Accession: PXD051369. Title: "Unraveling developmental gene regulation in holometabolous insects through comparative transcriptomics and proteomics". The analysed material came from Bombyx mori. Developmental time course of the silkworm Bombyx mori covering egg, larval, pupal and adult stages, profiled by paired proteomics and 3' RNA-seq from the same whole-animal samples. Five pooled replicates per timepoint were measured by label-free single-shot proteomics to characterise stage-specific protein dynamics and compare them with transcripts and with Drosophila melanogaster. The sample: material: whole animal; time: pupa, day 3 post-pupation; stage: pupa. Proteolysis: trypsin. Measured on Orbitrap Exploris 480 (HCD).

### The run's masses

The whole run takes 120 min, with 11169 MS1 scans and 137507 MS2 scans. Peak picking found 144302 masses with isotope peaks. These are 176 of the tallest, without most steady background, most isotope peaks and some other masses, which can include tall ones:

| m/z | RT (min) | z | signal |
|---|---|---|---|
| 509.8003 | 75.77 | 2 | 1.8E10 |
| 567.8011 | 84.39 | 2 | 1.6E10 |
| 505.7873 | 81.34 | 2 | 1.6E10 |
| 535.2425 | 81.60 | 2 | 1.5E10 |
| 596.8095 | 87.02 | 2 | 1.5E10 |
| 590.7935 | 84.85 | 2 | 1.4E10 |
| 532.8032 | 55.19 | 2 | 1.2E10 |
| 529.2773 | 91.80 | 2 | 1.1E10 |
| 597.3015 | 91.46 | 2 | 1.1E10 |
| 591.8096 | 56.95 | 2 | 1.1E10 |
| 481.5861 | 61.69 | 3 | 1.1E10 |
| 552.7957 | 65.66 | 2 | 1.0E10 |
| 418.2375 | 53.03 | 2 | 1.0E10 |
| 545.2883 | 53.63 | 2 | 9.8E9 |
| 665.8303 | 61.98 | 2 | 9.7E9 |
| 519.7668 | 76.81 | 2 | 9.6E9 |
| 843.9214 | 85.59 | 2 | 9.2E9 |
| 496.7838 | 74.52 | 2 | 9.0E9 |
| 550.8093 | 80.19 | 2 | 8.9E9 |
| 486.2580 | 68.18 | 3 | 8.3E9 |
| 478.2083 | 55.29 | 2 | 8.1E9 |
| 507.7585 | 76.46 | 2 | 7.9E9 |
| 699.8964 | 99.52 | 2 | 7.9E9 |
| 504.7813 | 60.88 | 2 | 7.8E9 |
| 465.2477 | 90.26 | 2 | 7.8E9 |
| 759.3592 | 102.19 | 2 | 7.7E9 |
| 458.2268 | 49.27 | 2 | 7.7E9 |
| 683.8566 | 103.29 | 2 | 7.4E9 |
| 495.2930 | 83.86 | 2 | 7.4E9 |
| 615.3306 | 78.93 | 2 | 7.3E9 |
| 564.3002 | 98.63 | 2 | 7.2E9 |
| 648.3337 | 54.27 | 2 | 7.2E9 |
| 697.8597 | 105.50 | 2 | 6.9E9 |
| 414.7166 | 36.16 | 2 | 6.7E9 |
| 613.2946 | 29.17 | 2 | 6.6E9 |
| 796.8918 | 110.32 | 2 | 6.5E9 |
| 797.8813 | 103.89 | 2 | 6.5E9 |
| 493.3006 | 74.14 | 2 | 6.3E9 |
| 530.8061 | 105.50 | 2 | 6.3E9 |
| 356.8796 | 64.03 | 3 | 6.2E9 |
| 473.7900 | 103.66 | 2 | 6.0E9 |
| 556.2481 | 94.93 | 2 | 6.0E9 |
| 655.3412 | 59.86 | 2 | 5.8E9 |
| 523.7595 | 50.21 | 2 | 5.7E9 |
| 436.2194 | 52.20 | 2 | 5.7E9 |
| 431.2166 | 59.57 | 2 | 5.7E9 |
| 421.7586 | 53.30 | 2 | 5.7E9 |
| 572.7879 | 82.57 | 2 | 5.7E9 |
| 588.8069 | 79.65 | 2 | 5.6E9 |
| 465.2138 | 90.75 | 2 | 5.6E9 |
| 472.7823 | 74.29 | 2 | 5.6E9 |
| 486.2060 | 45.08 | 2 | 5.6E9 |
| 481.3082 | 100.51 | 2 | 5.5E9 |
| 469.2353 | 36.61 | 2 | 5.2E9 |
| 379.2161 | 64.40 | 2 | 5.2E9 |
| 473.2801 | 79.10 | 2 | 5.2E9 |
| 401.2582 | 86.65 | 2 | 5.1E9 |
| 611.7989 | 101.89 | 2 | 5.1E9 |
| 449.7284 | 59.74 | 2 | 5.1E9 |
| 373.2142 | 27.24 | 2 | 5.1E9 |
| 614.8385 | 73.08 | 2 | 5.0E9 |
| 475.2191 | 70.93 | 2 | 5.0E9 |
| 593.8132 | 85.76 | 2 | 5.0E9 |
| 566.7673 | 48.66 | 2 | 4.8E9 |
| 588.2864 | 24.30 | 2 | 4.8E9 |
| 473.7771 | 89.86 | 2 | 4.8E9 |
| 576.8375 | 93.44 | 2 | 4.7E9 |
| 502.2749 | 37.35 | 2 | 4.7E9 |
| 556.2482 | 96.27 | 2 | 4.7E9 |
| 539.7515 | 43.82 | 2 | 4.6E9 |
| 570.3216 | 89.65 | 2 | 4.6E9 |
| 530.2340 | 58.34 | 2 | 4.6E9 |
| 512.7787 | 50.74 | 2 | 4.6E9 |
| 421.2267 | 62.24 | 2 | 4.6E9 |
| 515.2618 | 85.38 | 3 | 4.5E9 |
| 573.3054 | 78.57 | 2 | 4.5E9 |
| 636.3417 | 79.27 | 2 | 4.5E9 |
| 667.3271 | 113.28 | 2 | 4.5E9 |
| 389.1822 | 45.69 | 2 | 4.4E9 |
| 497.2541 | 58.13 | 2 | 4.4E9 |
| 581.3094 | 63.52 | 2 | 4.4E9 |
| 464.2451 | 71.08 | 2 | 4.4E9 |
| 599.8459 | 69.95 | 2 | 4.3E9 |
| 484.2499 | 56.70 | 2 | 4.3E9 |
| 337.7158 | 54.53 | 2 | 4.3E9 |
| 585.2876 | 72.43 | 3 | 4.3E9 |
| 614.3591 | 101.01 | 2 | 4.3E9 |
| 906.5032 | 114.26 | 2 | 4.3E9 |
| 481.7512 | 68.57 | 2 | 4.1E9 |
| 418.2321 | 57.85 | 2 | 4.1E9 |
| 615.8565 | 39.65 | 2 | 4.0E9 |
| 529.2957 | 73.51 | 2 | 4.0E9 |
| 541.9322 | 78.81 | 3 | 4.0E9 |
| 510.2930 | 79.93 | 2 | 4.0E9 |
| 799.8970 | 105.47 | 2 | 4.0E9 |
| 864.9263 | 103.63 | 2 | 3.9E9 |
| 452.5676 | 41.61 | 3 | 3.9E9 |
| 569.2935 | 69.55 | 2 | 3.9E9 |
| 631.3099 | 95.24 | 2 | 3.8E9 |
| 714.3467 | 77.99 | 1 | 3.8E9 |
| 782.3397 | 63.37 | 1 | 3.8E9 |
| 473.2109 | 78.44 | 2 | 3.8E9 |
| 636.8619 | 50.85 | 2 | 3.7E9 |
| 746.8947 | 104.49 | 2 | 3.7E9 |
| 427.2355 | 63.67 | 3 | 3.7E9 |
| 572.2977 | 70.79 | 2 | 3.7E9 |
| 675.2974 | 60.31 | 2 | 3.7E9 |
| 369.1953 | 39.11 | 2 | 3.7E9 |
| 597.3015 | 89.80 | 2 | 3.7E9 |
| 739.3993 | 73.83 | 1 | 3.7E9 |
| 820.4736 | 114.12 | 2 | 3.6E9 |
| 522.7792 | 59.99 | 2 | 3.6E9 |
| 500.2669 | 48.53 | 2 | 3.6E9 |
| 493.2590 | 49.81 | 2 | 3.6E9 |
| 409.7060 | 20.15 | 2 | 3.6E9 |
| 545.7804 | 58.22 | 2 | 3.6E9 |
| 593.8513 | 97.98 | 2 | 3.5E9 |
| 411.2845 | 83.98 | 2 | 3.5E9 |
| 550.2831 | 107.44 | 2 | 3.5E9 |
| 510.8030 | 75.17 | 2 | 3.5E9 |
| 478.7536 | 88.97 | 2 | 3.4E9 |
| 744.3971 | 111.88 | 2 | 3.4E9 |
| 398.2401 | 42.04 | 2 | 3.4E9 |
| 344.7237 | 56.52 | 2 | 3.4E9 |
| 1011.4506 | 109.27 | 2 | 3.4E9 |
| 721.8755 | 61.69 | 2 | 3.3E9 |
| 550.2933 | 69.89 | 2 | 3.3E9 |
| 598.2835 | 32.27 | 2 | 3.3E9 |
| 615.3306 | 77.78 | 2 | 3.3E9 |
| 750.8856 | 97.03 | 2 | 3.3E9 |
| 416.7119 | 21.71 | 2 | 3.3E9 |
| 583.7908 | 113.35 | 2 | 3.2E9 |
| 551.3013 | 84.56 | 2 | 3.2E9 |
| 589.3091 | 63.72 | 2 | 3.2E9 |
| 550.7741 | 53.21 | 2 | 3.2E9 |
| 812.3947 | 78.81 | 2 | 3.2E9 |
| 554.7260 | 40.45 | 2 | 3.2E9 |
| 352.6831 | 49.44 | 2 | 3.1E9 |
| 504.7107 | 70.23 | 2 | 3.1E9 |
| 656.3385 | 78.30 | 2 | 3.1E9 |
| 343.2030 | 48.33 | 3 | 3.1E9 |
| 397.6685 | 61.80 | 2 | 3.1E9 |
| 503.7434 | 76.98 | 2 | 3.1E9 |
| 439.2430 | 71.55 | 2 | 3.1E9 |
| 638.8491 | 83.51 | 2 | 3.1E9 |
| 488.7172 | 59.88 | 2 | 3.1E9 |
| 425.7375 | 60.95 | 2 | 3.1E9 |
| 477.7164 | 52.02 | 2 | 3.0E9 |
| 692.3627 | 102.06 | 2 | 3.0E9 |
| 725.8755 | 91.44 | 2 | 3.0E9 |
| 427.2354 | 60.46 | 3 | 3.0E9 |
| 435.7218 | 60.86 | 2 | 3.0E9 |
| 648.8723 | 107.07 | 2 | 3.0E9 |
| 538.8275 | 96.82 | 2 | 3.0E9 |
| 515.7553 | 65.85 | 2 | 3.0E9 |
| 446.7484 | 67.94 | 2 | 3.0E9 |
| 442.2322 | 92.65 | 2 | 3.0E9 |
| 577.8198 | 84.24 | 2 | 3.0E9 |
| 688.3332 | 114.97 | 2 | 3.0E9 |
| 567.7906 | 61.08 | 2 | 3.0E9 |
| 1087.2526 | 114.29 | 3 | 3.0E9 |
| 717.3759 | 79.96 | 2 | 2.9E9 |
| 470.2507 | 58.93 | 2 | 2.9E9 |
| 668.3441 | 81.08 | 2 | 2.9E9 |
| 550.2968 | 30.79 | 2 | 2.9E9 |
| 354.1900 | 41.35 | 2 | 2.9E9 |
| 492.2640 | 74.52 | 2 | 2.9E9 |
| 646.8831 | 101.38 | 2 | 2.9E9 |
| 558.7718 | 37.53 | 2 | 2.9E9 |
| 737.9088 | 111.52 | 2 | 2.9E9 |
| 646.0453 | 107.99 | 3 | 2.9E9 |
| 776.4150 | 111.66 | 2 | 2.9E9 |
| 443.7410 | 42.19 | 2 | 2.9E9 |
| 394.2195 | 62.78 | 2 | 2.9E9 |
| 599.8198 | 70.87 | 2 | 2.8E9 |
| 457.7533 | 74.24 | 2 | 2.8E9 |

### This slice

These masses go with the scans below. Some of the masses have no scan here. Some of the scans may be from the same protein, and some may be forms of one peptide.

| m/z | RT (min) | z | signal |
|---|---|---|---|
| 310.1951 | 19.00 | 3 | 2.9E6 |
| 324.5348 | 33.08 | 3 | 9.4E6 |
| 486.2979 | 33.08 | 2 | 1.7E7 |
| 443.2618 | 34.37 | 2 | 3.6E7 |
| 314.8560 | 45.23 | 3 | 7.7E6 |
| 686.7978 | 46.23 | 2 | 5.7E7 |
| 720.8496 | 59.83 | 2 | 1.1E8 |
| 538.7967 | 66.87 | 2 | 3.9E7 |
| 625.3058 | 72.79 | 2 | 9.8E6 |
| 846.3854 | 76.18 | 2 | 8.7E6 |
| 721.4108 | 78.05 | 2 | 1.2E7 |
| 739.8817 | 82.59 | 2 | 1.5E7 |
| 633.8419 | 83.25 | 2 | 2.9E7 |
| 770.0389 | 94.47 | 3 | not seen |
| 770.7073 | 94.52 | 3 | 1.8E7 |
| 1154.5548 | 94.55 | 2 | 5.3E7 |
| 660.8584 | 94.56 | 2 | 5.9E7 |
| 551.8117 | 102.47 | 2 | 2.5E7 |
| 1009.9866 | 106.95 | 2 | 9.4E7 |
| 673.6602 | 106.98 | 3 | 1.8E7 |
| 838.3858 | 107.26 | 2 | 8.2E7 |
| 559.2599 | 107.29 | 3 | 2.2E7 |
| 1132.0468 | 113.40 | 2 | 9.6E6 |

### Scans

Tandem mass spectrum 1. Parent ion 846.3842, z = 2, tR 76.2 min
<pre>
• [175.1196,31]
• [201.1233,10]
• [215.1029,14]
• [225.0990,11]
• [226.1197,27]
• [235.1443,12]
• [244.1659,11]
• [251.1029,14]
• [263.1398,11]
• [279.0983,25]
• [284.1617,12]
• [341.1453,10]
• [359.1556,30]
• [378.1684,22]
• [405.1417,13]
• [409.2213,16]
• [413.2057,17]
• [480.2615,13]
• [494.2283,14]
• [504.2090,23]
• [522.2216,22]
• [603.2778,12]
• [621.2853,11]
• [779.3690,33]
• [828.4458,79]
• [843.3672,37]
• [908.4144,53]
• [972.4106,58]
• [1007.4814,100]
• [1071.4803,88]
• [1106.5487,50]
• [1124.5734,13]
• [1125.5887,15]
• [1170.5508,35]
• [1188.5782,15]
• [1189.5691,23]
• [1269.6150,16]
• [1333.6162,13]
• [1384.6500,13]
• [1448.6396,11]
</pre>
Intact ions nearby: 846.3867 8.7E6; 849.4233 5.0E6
Assignments:
y1	175.1196
internal VD	215.1029
b3-H2O	226.1197
internal YV-CO	235.1443
internal DY-CO	251.1029
internal YV	263.1398
internal DY	279.0983
b4-H2O	341.1453
b4	359.1556
internal VDY	378.1684
y3	409.2213
y4	480.2615
a5	494.2283
b5-H2O	504.2090
b5	522.2216
b6-H2O	603.2778
b6	621.2853
y7-CH4SO	779.3690
y7	843.3672
y8-CH4SO	908.4144
y8	972.4106
y9-CH4SO	1007.4814
y9	1071.4803
y10-CH4SO	1106.5487
y10	1170.5508
y11-CH4SO	1269.6150
y11	1333.6162
y12-CH4SO	1384.6500
y12	1448.6396
Peptide candidates:
  GSVDYVVESM[+15.9949]EASFR (confidence 0.99)

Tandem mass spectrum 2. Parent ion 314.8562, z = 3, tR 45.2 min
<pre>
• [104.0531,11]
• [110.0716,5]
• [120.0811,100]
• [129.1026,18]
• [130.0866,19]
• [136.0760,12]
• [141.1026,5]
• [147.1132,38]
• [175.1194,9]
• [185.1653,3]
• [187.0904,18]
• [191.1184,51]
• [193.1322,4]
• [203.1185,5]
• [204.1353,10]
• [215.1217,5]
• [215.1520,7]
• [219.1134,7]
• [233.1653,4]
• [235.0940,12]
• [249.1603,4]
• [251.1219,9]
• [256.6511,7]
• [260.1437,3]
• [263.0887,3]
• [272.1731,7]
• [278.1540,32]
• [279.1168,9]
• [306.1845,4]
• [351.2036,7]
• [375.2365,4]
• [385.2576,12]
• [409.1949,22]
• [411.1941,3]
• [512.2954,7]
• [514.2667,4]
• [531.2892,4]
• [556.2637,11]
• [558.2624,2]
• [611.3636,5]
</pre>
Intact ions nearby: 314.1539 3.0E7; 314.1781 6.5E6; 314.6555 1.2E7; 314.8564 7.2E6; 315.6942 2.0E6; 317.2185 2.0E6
Assignments:
immonium H	110.0716
immonium F	120.0811
y1	175.1194
a2	191.1184
b2	219.1134
y4^2	256.6511
y5^2	306.1845
y3	375.2365
y4	512.2954
y5	611.3636
Peptide candidates:
  AFIVHTVR (confidence 0.99)

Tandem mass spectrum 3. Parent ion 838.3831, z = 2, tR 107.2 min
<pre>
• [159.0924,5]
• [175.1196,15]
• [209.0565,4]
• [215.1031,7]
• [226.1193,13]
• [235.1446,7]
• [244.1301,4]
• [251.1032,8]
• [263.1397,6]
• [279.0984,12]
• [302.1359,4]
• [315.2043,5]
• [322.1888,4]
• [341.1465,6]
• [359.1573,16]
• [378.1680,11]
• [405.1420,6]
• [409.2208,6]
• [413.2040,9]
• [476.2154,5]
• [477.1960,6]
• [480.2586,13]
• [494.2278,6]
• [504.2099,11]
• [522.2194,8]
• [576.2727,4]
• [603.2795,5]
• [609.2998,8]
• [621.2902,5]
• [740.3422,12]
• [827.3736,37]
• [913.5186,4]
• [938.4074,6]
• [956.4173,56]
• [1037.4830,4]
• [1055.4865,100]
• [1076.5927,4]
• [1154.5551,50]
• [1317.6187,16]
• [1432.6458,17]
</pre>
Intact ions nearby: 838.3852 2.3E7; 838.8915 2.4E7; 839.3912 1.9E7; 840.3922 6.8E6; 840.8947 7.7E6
Against scan 1, this peptide measures about 16.00 Da lighter. Recurring here: scan 1's b4, b5, b6, y1, y3 and y4. Shifted by that mass: scan 1's y7 to 827.3736, y8 to 956.4173, y9 to 1055.4865, y10 to 1154.5551, y11 to 1317.6187.
Assignments:
y1	175.1196
internal VD	215.1031
b3-H2O	226.1193
internal YV-CO	235.1446
b3	244.1301
internal DY-CO	251.1032
internal YV	263.1397
internal DY	279.0984
internal SVD	302.1359
y2	322.1888
b4-H2O	341.1465
b4	359.1573
internal VDY	378.1680
y3	409.2208
y4	480.2586
a5	494.2278
b5-H2O	504.2099
b5	522.2194
b6-H2O	603.2795
y5	609.2998
b6	621.2902
y6	740.3422
y7	827.3736
y8-H2O	938.4074
y8	956.4173
y9-H2O	1037.4830
y9	1055.4865
y10	1154.5551
y11	1317.6187
y12	1432.6458
Peptide candidates:
  GSVDYVVESMEASFR (confidence 0.99)

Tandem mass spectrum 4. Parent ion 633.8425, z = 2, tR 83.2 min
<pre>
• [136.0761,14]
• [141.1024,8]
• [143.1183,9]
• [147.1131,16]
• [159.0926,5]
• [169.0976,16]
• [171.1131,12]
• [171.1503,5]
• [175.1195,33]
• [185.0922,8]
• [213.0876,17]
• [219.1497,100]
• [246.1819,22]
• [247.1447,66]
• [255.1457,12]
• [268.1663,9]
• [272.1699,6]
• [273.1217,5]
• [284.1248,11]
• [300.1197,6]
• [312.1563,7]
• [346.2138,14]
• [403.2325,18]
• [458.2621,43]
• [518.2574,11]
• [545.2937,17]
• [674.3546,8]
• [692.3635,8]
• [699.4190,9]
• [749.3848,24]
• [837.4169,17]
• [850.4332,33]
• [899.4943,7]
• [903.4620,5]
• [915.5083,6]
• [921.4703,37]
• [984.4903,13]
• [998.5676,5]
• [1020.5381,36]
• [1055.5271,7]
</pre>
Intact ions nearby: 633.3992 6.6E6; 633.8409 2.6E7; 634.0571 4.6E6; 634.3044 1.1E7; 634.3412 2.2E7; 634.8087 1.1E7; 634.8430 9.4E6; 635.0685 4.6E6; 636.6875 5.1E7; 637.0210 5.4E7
Assignments:
internal VA-CO	143.1183
y1	147.1131
internal VA	171.1131
internal SP	185.0922
internal PD	213.0876
a2	219.1497
y2	246.1819
b2	247.1447
internal SPD	300.1197
internal PDV	312.1563
b3	346.2138
y4	458.2621
y5	545.2937
y6-H2O	674.3546
y6	692.3635
y7	749.3848
y8	850.4332
y9-H2O	903.4620
y9	921.4703
y10	1020.5381
Peptide candidates:
  FVVATGFSPDVK (confidence 0.99)

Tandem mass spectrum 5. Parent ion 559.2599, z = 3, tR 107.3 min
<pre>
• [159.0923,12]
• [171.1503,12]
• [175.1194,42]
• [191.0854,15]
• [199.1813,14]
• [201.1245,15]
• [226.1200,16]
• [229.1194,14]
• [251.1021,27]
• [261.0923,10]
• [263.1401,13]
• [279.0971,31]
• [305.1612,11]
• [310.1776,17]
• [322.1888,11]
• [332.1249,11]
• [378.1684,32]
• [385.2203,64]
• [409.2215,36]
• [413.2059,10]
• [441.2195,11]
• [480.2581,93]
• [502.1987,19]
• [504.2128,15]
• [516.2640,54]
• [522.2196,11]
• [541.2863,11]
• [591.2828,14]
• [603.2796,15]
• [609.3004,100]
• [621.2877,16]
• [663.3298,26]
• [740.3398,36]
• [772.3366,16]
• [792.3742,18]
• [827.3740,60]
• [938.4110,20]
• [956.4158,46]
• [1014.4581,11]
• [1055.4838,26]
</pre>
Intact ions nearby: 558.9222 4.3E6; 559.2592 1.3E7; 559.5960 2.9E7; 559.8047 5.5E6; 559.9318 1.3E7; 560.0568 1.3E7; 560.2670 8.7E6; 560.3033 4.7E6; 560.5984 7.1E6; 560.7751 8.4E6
The same neutral mass as scan 3, in a different charge state and at about the same time. Shared peaks include that scan's y2, y3, y4, y5, y6, y7, y8 and y9.
Assignments:
y1	175.1194
internal VE-CO	201.1245
b3-H2O	226.1200
internal VE	229.1194
internal DY-CO	251.1021
internal ME	261.0923
internal YV	263.1401
internal DY	279.0971
y2-NH3	305.1612
y2	322.1888
internal VDY	378.1684
y3	409.2215
y4	480.2581
b5-H2O	504.2128
b5	522.2196
b6-H2O	603.2796
y5	609.3004
b6	621.2877
y6	740.3398
y7	827.3740
y8-H2O	938.4110
y8	956.4158
y9	1055.4838
Peptide candidates:
  GSVDYVVESMEASFR (confidence 0.99)

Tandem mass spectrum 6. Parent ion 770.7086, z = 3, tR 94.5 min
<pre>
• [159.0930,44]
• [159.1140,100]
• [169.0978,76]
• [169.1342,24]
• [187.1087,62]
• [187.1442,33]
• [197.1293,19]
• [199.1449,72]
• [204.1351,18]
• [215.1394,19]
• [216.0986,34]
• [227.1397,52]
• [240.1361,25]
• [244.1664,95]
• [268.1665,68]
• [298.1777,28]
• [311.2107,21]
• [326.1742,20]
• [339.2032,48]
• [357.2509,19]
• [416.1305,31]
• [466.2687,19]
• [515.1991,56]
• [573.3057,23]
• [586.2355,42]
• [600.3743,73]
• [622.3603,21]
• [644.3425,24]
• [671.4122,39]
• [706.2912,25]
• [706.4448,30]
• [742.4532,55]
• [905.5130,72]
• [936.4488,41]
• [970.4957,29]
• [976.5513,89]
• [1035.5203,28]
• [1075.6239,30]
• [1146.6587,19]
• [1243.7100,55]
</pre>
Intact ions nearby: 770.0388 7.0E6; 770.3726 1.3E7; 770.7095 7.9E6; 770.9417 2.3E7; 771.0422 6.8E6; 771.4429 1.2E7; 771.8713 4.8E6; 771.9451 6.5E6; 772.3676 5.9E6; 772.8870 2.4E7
Assignments:
immonium W	159.0930
a2	159.1140
b2-H2O	169.0978
b2	187.1087
y2-NH3	227.1397
y2	244.1664
internal PVE	326.1742
y3	357.2509
y7	936.4488
y8	1035.5203
Peptide candidates:
  SVSQPVETGTASEVDYDWLPK as its M+2 isotope (confidence 0.90)

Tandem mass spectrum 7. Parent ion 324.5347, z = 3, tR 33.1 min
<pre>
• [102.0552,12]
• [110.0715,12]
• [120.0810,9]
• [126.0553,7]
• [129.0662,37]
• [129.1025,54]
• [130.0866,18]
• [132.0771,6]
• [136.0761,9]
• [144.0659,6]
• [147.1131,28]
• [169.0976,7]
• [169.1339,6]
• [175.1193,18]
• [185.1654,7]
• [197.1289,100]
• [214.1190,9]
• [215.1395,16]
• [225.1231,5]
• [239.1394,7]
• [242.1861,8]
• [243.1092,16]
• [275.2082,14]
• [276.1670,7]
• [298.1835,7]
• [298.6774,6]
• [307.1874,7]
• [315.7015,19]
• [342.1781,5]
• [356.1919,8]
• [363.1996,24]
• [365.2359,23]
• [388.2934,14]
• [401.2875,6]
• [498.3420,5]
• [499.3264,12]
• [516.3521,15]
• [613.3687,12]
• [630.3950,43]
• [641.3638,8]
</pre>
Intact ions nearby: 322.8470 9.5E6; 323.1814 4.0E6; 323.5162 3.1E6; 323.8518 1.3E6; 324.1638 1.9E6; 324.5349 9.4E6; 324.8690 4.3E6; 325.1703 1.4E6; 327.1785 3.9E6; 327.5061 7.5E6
Assignments:
a1	102.0552
y1-H2O	129.1025
y1-NH3	130.0866
y1	147.1131
a2	215.1395
b2-H2O	225.1231
y2	275.2082
y5-NH3^2	307.1874
y5^2	315.7015
internal VNQ	342.1781
internal NQL	356.1919
y6^2	365.2359
y3	388.2934
y4-H2O	498.3420
y4-NH3	499.3264
y4	516.3521
y5-NH3	613.3687
y5	630.3950
Peptide candidates:
  EIVNQLKK (confidence 0.99)

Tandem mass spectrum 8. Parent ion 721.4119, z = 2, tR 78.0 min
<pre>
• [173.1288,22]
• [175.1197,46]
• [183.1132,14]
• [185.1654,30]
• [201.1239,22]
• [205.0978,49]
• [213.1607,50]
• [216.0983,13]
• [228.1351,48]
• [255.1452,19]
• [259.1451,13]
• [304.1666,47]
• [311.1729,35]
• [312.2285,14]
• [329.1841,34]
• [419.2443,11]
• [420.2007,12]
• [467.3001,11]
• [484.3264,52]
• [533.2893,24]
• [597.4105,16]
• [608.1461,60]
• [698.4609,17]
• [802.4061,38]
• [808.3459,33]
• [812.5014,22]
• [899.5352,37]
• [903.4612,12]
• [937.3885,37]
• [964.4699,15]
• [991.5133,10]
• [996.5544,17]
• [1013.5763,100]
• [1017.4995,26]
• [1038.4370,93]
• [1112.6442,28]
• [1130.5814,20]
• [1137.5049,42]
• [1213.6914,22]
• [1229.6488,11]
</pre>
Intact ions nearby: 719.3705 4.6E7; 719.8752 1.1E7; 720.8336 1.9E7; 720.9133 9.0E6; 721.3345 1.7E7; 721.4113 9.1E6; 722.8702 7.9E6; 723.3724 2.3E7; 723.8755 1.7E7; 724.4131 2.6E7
Assignments:
y1	175.1197
a2	185.1654
b2	213.1607
internal LNT-H2O	311.1729
b3	312.2285
internal LNT	329.1841
y7	802.4061
y8	903.4612
y9	1017.4995
y10	1130.5814
y11	1229.6488
Peptide candidates:
  VLVLNTPIQDSSR (confidence 0.90)

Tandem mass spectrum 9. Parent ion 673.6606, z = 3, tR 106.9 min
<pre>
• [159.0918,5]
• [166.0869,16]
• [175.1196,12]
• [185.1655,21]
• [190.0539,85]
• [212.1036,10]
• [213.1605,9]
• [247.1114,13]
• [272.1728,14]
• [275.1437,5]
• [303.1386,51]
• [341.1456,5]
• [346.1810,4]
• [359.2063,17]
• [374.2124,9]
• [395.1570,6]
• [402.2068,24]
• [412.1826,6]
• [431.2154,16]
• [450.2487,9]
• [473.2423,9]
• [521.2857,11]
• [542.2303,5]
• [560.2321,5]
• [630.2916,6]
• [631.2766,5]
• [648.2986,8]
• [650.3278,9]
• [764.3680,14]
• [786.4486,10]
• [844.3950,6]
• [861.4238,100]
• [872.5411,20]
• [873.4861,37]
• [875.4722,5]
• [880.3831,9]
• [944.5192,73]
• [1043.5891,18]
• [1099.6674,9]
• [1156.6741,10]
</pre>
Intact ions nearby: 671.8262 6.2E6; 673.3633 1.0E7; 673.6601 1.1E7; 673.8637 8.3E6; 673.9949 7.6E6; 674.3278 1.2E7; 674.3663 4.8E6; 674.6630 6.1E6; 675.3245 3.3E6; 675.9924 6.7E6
Assignments:
y1	175.1196
internal PNE	341.1456
b4-H2O	412.1826
y8^2	431.2154
y4	450.2487
y5	521.2857
b5-NH3	560.2321
b6-H2O	630.2916
b6-NH3	631.2766
b6	648.2986
y6	650.3278
y7	764.3680
y8-NH3	844.3950
y8	861.4238
b8-H2O	880.3831
Peptide candidates:
  QEATFAYSFIPNEAFAGR (confidence 0.90)

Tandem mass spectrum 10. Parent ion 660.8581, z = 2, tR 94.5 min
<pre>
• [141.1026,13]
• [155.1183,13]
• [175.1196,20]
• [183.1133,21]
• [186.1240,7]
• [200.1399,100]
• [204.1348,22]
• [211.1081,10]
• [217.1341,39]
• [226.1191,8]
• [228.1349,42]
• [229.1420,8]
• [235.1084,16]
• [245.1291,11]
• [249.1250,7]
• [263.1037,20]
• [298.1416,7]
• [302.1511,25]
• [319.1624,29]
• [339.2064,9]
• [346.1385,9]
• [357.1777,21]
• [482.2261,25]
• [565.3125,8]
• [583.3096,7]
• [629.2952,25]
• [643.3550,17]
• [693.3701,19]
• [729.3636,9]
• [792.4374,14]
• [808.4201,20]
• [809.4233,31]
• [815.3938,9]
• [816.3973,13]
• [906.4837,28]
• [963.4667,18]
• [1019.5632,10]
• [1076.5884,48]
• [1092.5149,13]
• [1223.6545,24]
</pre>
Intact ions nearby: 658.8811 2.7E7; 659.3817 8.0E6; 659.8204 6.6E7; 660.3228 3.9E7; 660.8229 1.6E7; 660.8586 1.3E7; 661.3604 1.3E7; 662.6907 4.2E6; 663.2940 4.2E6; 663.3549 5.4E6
Assignments:
y1	175.1196
a2	217.1341
b2	245.1291
b3	302.1511
y4	565.3125
y5	693.3701
y6	792.4374
y7	906.4837
y8	1019.5632
y9	1076.5884
y10	1223.6545
Peptide candidates:
  PFGLNVQLNYR (confidence 0.99)

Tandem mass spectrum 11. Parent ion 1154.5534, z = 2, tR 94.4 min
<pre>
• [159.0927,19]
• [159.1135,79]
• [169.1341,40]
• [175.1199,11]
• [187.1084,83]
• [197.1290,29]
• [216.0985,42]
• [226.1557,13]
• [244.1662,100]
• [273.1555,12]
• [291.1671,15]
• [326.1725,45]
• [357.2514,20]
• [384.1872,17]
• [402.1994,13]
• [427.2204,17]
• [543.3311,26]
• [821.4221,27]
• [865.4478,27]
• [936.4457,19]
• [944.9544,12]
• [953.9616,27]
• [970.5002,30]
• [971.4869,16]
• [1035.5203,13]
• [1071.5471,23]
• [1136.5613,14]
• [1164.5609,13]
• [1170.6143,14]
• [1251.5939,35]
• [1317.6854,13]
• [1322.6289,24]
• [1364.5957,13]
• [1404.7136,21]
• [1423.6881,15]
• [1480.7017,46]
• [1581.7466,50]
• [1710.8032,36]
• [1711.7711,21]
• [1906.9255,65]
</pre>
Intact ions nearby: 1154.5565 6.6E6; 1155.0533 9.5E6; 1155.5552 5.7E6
Assignments:
immonium W	159.0927
a2	159.1135
internal PV-CO	169.1341
b2	187.1084
internal PV	197.1290
internal SQ	216.0985
y2-H2O	226.1557
y2	244.1662
internal PVE	326.1725
y3	357.2514
b4-H2O	384.1872
b4	402.1994
internal PVET	427.2204
y4	543.3311
y6	821.4221
y7	936.4457
y17-H2O^2	944.9544
y17^2	953.9616
y8	1035.5203
y9	1164.5609
y10	1251.5939
y11	1322.6289
y12	1423.6881
y13	1480.7017
y14	1581.7466
y15	1710.8032
y17	1906.9255
Peptide candidates:
  SVSQPVETGTASEVDYDWLPK (confidence 0.99)

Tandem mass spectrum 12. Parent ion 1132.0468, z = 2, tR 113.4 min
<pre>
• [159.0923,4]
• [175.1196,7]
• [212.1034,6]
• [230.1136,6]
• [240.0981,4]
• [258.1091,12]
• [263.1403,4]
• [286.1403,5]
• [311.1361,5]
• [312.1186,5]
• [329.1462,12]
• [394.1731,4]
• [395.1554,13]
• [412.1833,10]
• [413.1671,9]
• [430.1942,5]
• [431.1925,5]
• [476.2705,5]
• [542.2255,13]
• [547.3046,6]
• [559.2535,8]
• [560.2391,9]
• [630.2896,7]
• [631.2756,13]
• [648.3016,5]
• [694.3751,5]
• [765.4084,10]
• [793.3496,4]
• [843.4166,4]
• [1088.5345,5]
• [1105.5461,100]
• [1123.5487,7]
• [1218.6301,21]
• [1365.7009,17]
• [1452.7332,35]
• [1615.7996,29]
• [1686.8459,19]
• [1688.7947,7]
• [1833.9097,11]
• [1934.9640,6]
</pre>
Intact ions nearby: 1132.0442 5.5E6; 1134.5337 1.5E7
Against scan 9, the neutral mass is about 244.12 Da heavier. The peaks in common include scan 9's b6. Shifted by that mass: scan 9's y4 to 694.3751 (y6 here), y5 to 765.4084 (y7 here), y8 to 1105.5461 (y10 here).
Assignments:
internal PN	212.1034
a2	230.1136
b2-H2O	240.0981
b2	258.1091
y2	263.1403
b3-H2O	311.1361
b3-NH3	312.1186
b3	329.1462
b4-H2O	412.1833
b4-NH3	413.1671
b4	430.1942
y4	476.2705
y5	547.3046
b5-H2O	559.2535
b5-NH3	560.2391
b6-H2O	630.2896
b6-NH3	631.2756
b6	648.3016
y6	694.3751
y7	765.4084
b7-H2O	793.3496
y10-NH3	1088.5345
y10	1105.5461
p-NH3^2	1123.5487
y11	1218.6301
y12	1365.7009
y13	1452.7332
y14	1615.7996
y15	1686.8459
y16	1833.9097
y17	1934.9640
Peptide candidates:
  QEATFAYSFIPNEAFAGRPF (confidence 0.99)

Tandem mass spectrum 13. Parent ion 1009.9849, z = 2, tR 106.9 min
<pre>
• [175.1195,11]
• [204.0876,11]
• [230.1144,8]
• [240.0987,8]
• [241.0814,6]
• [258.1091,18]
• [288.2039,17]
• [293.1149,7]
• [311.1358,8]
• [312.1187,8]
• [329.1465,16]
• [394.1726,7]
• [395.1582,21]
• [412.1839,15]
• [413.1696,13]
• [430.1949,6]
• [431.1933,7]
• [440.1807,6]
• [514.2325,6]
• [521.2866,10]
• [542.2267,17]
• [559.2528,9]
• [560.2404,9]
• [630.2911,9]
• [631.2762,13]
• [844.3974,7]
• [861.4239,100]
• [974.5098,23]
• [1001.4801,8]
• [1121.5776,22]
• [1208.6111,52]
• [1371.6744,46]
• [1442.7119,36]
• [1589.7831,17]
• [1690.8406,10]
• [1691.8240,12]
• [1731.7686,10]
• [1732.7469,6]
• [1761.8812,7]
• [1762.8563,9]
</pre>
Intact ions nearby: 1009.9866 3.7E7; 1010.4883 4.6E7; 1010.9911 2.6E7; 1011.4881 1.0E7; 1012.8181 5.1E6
Same neutral mass as scan 9, in a different charge state and at about the same time. Recurring here: that scan's y1, y5 and y8.
Assignments:
y1	175.1195
a2	230.1144
b2-H2O	240.0987
b2-NH3	241.0814
b2	258.1091
b3-H2O	311.1358
b3-NH3	312.1187
b3	329.1465
b4-H2O	412.1839
b4-NH3	413.1696
b4	430.1949
y5	521.2866
b5-H2O	559.2528
b5-NH3	560.2404
b6-H2O	630.2911
b6-NH3	631.2762
y8-NH3	844.3974
y8	861.4239
y9	974.5098
p-NH3^2	1001.4801
y10	1121.5776
y11	1208.6111
y12	1371.6744
y13	1442.7119
y14	1589.7831
y15	1690.8406
y16	1761.8812
Peptide candidates:
  QEATFAYSFIPNEAFAGR (confidence 0.99)

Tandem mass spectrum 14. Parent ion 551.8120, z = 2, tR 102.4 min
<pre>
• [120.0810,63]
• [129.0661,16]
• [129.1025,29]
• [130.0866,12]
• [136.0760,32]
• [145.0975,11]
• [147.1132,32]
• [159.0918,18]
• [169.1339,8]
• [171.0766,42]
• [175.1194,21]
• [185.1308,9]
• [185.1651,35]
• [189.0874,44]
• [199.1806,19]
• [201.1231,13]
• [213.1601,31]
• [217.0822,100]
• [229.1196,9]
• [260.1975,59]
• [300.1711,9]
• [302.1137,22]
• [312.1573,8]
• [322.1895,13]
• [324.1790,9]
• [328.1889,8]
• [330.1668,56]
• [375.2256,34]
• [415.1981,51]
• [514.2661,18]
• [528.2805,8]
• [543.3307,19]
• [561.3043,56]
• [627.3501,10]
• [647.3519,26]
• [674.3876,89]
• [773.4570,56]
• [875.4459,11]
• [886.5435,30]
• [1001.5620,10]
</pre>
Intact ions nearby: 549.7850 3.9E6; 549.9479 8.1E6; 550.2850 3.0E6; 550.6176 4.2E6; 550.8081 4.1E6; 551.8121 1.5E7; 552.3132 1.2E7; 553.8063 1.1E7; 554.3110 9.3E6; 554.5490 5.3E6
Assignments:
y1-H2O	129.1025
y1-NH3	130.0866
y1	147.1132
immonium W	159.0918
internal LV-CO	185.1651
a2	189.0874
internal DL-CO	201.1231
internal LV	213.1601
b2	217.0822
internal DL	229.1196
y2	260.1975
internal IW	300.1711
internal WD	302.1137
b3-H2O	312.1573
internal DLV	328.1889
b3	330.1668
y3	375.2256
internal IWD	415.1981
internal VIWD	514.2661
internal IWDL	528.2805
y4	561.3043
y5	674.3876
y6	773.4570
y7	886.5435
y8	1001.5620
Peptide candidates:
  TDLVIWDLK (confidence 0.99)

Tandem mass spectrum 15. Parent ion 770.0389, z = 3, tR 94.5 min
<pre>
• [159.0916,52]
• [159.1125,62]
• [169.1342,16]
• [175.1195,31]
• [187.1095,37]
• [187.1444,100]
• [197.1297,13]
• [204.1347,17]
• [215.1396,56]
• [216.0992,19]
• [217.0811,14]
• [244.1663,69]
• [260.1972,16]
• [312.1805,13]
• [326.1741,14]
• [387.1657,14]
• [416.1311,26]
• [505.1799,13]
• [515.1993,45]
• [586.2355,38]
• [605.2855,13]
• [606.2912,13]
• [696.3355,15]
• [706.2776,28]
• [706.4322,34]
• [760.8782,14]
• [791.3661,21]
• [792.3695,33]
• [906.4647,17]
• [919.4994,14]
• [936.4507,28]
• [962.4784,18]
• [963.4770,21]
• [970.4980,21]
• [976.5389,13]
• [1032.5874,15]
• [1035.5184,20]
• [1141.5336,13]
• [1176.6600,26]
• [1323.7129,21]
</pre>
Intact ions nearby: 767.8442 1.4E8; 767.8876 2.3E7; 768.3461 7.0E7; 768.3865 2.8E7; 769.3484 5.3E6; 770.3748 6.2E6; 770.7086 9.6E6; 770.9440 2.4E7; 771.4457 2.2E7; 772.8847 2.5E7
Same neutral mass as scan 11, at another charge and at about the same time. The peaks in common include that scan's b2, y2, y7 and y8.
Assignments:
immonium W	159.0916
a2	159.1125
b2	187.1095
y2	244.1663
internal PVE	326.1741
y7	936.4507
y8	1035.5184
Peptide candidates:
  SVSQPVETGTASEVDYDWLPK (confidence 0.90)

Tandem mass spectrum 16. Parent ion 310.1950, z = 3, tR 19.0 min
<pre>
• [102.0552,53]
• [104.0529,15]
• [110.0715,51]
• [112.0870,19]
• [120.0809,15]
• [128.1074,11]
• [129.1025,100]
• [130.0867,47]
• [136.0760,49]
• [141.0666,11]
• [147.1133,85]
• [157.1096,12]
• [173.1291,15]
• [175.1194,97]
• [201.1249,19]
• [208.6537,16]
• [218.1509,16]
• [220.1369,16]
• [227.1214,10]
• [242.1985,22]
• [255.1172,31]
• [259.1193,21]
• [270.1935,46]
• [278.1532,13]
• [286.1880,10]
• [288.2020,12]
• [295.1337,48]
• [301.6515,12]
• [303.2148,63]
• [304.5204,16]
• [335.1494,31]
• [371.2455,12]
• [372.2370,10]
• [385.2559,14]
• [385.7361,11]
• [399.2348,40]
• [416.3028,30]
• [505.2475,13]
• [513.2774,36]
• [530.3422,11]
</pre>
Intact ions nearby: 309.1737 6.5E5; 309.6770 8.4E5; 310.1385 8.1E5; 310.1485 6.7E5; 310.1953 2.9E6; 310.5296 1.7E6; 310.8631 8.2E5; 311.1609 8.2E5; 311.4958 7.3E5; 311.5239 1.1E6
Assignments:
immonium E	102.0552
immonium R-NH3	112.0870
y1-H2O	157.1096
y1	175.1194
y3^2	208.6537
a2	242.1985
b2	270.1935
y2-NH3	286.1880
y2	303.2148
p-NH3^3	304.5204
a3	371.2455
b3	399.2348
y3	416.3028
b4	513.2774
y4	530.3422
Peptide candidates:
  RIENLKR (confidence 0.98)

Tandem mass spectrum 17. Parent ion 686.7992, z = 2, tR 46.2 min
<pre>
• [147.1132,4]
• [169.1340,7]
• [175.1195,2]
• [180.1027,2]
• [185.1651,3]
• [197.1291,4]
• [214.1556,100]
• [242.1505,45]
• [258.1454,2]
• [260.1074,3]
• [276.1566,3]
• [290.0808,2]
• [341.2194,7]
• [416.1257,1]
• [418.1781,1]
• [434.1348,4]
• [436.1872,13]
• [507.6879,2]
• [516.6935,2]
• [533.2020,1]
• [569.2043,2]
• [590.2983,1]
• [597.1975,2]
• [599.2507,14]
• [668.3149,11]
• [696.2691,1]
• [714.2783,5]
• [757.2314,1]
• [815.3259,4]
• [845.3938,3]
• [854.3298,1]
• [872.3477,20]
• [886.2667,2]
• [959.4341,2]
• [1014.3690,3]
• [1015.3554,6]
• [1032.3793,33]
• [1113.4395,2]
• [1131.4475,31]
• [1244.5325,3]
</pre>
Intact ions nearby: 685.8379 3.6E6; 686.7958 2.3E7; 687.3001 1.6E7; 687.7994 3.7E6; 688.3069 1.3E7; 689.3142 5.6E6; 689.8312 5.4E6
Assignments: none made
Peptide candidates: no confident match

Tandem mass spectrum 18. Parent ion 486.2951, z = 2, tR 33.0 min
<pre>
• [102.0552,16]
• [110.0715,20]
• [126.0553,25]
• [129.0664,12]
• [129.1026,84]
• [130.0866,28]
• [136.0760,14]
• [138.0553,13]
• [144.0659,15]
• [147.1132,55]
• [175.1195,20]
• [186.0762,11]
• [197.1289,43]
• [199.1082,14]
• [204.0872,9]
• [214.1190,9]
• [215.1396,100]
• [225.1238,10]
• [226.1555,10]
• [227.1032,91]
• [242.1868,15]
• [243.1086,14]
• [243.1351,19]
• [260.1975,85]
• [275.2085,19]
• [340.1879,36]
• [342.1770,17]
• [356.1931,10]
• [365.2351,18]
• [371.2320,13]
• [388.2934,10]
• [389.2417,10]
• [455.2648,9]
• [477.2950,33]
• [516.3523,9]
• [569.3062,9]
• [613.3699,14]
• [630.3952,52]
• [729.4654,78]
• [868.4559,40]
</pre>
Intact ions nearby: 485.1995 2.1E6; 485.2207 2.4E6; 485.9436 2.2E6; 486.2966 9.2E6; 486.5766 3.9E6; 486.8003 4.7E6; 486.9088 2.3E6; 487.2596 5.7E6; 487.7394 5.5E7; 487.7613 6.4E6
The same neutral mass as scan 7, at another charge and at about the same time. Shared peaks include scan 7's y1, y2, y3, y4, y5 and y6^2.
Assignments:
a1	102.0552
y1-H2O	129.1026
y1-NH3	130.0866
y1	147.1132
internal VN	214.1190
a2	215.1396
b2-H2O	225.1238
internal LK	242.1868
internal NQ	243.1086
b2	243.1351
y2	275.2085
internal VNQ	342.1770
internal NQL	356.1931
y6^2	365.2351
y3	388.2934
internal IVNQ	455.2648
p-H2O^2	477.2950
y4	516.3523
y5-NH3	613.3699
y5	630.3952
y6	729.4654
Peptide candidates:
  EIVNQLKK (confidence 0.90)

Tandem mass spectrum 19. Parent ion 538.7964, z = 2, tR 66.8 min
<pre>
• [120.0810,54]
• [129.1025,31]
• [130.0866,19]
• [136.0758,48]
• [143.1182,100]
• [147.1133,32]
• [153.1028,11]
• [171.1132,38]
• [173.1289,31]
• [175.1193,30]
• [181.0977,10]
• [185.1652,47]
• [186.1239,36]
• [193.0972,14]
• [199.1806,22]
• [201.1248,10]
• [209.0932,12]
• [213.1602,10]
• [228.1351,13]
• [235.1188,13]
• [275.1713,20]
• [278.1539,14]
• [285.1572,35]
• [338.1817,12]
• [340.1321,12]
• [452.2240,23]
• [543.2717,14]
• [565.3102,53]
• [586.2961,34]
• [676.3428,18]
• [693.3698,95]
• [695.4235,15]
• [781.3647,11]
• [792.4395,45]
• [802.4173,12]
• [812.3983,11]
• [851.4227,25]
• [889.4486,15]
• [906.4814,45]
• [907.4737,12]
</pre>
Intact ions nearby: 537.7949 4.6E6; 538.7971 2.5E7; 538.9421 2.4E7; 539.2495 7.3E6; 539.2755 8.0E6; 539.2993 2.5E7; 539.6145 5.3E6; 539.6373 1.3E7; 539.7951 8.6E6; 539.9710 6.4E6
Relative to scan 10, this peptide measures about 244.12 Da lighter. Recurring here: that scan's y1, y4, y5, y6 and y7.
Assignments:
immonium Y	136.0758
a2	143.1182
b2-H2O	153.1028
b2	171.1132
y1	175.1193
internal LN	228.1351
b3	285.1572
y2	338.1817
y3	452.2240
y4	565.3102
y5-NH3	676.3428
y5	693.3698
y6	792.4395
y7-NH3	889.4486
y7	906.4814
Peptide candidates:
  GLNVQLNYR (confidence 0.99)

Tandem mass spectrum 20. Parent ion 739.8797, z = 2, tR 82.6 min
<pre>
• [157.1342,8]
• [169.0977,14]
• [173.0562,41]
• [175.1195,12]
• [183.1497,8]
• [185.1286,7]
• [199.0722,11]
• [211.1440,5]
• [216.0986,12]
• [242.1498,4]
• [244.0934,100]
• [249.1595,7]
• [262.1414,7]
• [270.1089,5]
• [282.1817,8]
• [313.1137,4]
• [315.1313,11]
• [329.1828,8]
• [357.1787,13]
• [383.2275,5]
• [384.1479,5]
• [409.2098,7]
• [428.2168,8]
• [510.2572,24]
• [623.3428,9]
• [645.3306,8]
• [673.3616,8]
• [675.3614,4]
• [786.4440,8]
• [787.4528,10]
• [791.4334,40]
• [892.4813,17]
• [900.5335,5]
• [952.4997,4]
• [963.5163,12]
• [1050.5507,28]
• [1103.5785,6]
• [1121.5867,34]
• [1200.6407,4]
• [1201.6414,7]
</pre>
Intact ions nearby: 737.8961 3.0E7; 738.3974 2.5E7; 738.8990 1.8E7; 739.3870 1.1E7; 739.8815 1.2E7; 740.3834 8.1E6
Assignments:
internal AI-CO	157.1342
internal PA	169.0977
b2	173.0562
internal AI	185.1286
a3	216.0986
internal GAI	242.1498
b3	244.0934
y2	262.1414
internal PAI	282.1817
a4	329.1828
b4	357.1787
internal TPAI	383.2275
y3	409.2098
b5	428.2168
y4	510.2572
y5	623.3428
internal PAITFD	645.3306
y14-NH3^2	673.3616
y7	791.4334
y8	892.4813
y9	963.5163
y10	1050.5507
y11-H2O	1103.5785
y11	1121.5867
Peptide candidates:
  DGAIASATPAITFDK as its M+1 isotope (confidence 0.99)

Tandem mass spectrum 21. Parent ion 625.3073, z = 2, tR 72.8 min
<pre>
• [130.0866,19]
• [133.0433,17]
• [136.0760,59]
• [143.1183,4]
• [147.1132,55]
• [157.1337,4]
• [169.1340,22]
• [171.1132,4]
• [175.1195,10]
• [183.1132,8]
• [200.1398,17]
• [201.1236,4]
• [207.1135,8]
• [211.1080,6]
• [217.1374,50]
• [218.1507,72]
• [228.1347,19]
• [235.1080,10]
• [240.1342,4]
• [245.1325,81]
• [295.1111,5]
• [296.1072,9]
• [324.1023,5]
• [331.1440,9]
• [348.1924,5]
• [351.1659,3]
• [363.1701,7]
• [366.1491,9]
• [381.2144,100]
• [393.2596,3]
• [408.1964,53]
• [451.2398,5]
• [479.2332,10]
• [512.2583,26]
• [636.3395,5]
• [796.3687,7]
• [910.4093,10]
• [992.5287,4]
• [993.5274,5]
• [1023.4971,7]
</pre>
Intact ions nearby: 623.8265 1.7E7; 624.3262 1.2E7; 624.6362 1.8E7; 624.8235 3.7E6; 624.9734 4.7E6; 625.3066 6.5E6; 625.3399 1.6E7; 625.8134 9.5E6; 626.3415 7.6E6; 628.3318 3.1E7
Assignments: none made
Peptide candidates: unknown

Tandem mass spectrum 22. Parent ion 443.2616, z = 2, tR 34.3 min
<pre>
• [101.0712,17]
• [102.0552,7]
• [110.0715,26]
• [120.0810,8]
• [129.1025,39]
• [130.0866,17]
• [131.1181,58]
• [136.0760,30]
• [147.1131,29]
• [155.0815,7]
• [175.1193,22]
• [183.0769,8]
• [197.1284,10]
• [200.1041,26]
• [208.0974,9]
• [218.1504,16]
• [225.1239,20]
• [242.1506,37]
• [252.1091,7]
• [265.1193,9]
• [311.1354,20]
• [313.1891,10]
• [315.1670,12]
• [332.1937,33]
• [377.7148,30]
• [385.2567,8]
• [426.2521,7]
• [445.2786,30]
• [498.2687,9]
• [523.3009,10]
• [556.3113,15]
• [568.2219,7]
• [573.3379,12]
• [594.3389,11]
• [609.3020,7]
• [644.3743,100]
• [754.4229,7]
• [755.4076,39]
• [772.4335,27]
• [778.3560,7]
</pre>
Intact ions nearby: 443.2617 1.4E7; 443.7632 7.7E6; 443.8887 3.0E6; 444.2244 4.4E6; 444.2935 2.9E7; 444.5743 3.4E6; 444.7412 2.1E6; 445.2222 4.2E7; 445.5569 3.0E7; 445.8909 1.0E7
Assignments:
immonium Q	101.0712
y1-H2O	129.1025
y1-NH3	130.0866
y1	147.1131
internal QA	200.1041
y2	218.1504
b2-NH3	225.1239
b2	242.1506
b3	313.1891
y3-NH3	315.1670
y3	332.1937
y4	445.2786
y5-NH3	556.3113
y5	573.3379
y6	644.3743
y7-NH3	755.4076
y7	772.4335
Peptide candidates:
  IQAQLNAK (confidence 0.99)

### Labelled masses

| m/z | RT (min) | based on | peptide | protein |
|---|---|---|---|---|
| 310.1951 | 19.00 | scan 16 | RIENLKR | MICOS complex subunit MIC19 (A0A8R2AIC7) |
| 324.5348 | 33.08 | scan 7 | EIVNQLKK | Translocon-associated protein subunit alpha (Q2F5L0) |
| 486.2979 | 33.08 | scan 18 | EIVNQLKK | Translocon-associated protein subunit alpha (Q2F5L0) |
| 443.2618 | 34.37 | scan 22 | IQAQLNAK | MICOS complex subunit MIC19 (A0A8R2AIC7) |
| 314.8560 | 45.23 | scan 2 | AFIVHTVR | Transducin beta-like protein 2 (A0A8R1WKS8) |
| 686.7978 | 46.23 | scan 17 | not assigned | - |
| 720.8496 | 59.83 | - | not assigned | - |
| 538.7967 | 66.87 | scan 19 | GLNVQLNYR | Translocon-associated protein subunit alpha (Q2F5L0) |
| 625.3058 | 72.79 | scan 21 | not assigned | - |
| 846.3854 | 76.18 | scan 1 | GSVDYVVESM[+15.9949]EASFR | Translocon-associated protein subunit alpha (Q2F5L0) |
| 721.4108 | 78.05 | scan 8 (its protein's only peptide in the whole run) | VLVLNTPIQDSSR | Helicase SKI2W (A0A8R2C5H9) (rests on one peptide) |
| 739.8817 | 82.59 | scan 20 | DGAIASATPAITFDK as its M+1 isotope | Transducin beta-like protein 2 (A0A8R1WKS8) |
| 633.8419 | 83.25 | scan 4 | FVVATGFSPDVK | Transducin beta-like protein 2 (A0A8R1WKS8) |
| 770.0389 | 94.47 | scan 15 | SVSQPVETGTASEVDYDWLPK | Translocon-associated protein subunit alpha (Q2F5L0) |
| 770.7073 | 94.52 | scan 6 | SVSQPVETGTASEVDYDWLPK as its M+2 isotope | Translocon-associated protein subunit alpha (Q2F5L0) |
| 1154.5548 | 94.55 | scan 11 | SVSQPVETGTASEVDYDWLPK | Translocon-associated protein subunit alpha (Q2F5L0) |
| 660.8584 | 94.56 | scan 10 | PFGLNVQLNYR | Translocon-associated protein subunit alpha (Q2F5L0) |
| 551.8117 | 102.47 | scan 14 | TDLVIWDLK | Transducin beta-like protein 2 (A0A8R1WKS8) |
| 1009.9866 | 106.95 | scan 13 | QEATFAYSFIPNEAFAGR | Translocon-associated protein subunit alpha (Q2F5L0) |
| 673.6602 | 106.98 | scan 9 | QEATFAYSFIPNEAFAGR | Translocon-associated protein subunit alpha (Q2F5L0) |
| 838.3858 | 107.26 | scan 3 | GSVDYVVESMEASFR | Translocon-associated protein subunit alpha (Q2F5L0) |
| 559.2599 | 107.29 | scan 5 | GSVDYVVESMEASFR | Translocon-associated protein subunit alpha (Q2F5L0) |
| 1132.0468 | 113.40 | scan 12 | QEATFAYSFIPNEAFAGRPF | Translocon-associated protein subunit alpha (Q2F5L0) |

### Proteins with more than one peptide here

- Scans 1, 3, 5, 6, 7, 9, 10, 11, 12, 13, 15, 18 and 19: 7 peptides of Translocon-associated protein subunit alpha (778461, Q2F5L0). These scans cover residues 101-115, 140-168 and 230-258 of its 279 residues.
- Scans 2, 4, 14 and 20: 4 peptides of Transducin beta-like protein 2 (A0A8R1WKS8). These scans cover residues 156-163, 177-191, 216-224 and 249-260 of its 448 residues.
- Scans 16 and 22: 2 peptides of MICOS complex subunit MIC19 (101739222, A0A8R2AIC7). These scans cover residues 28-35 and 71-77 of its 159 residues.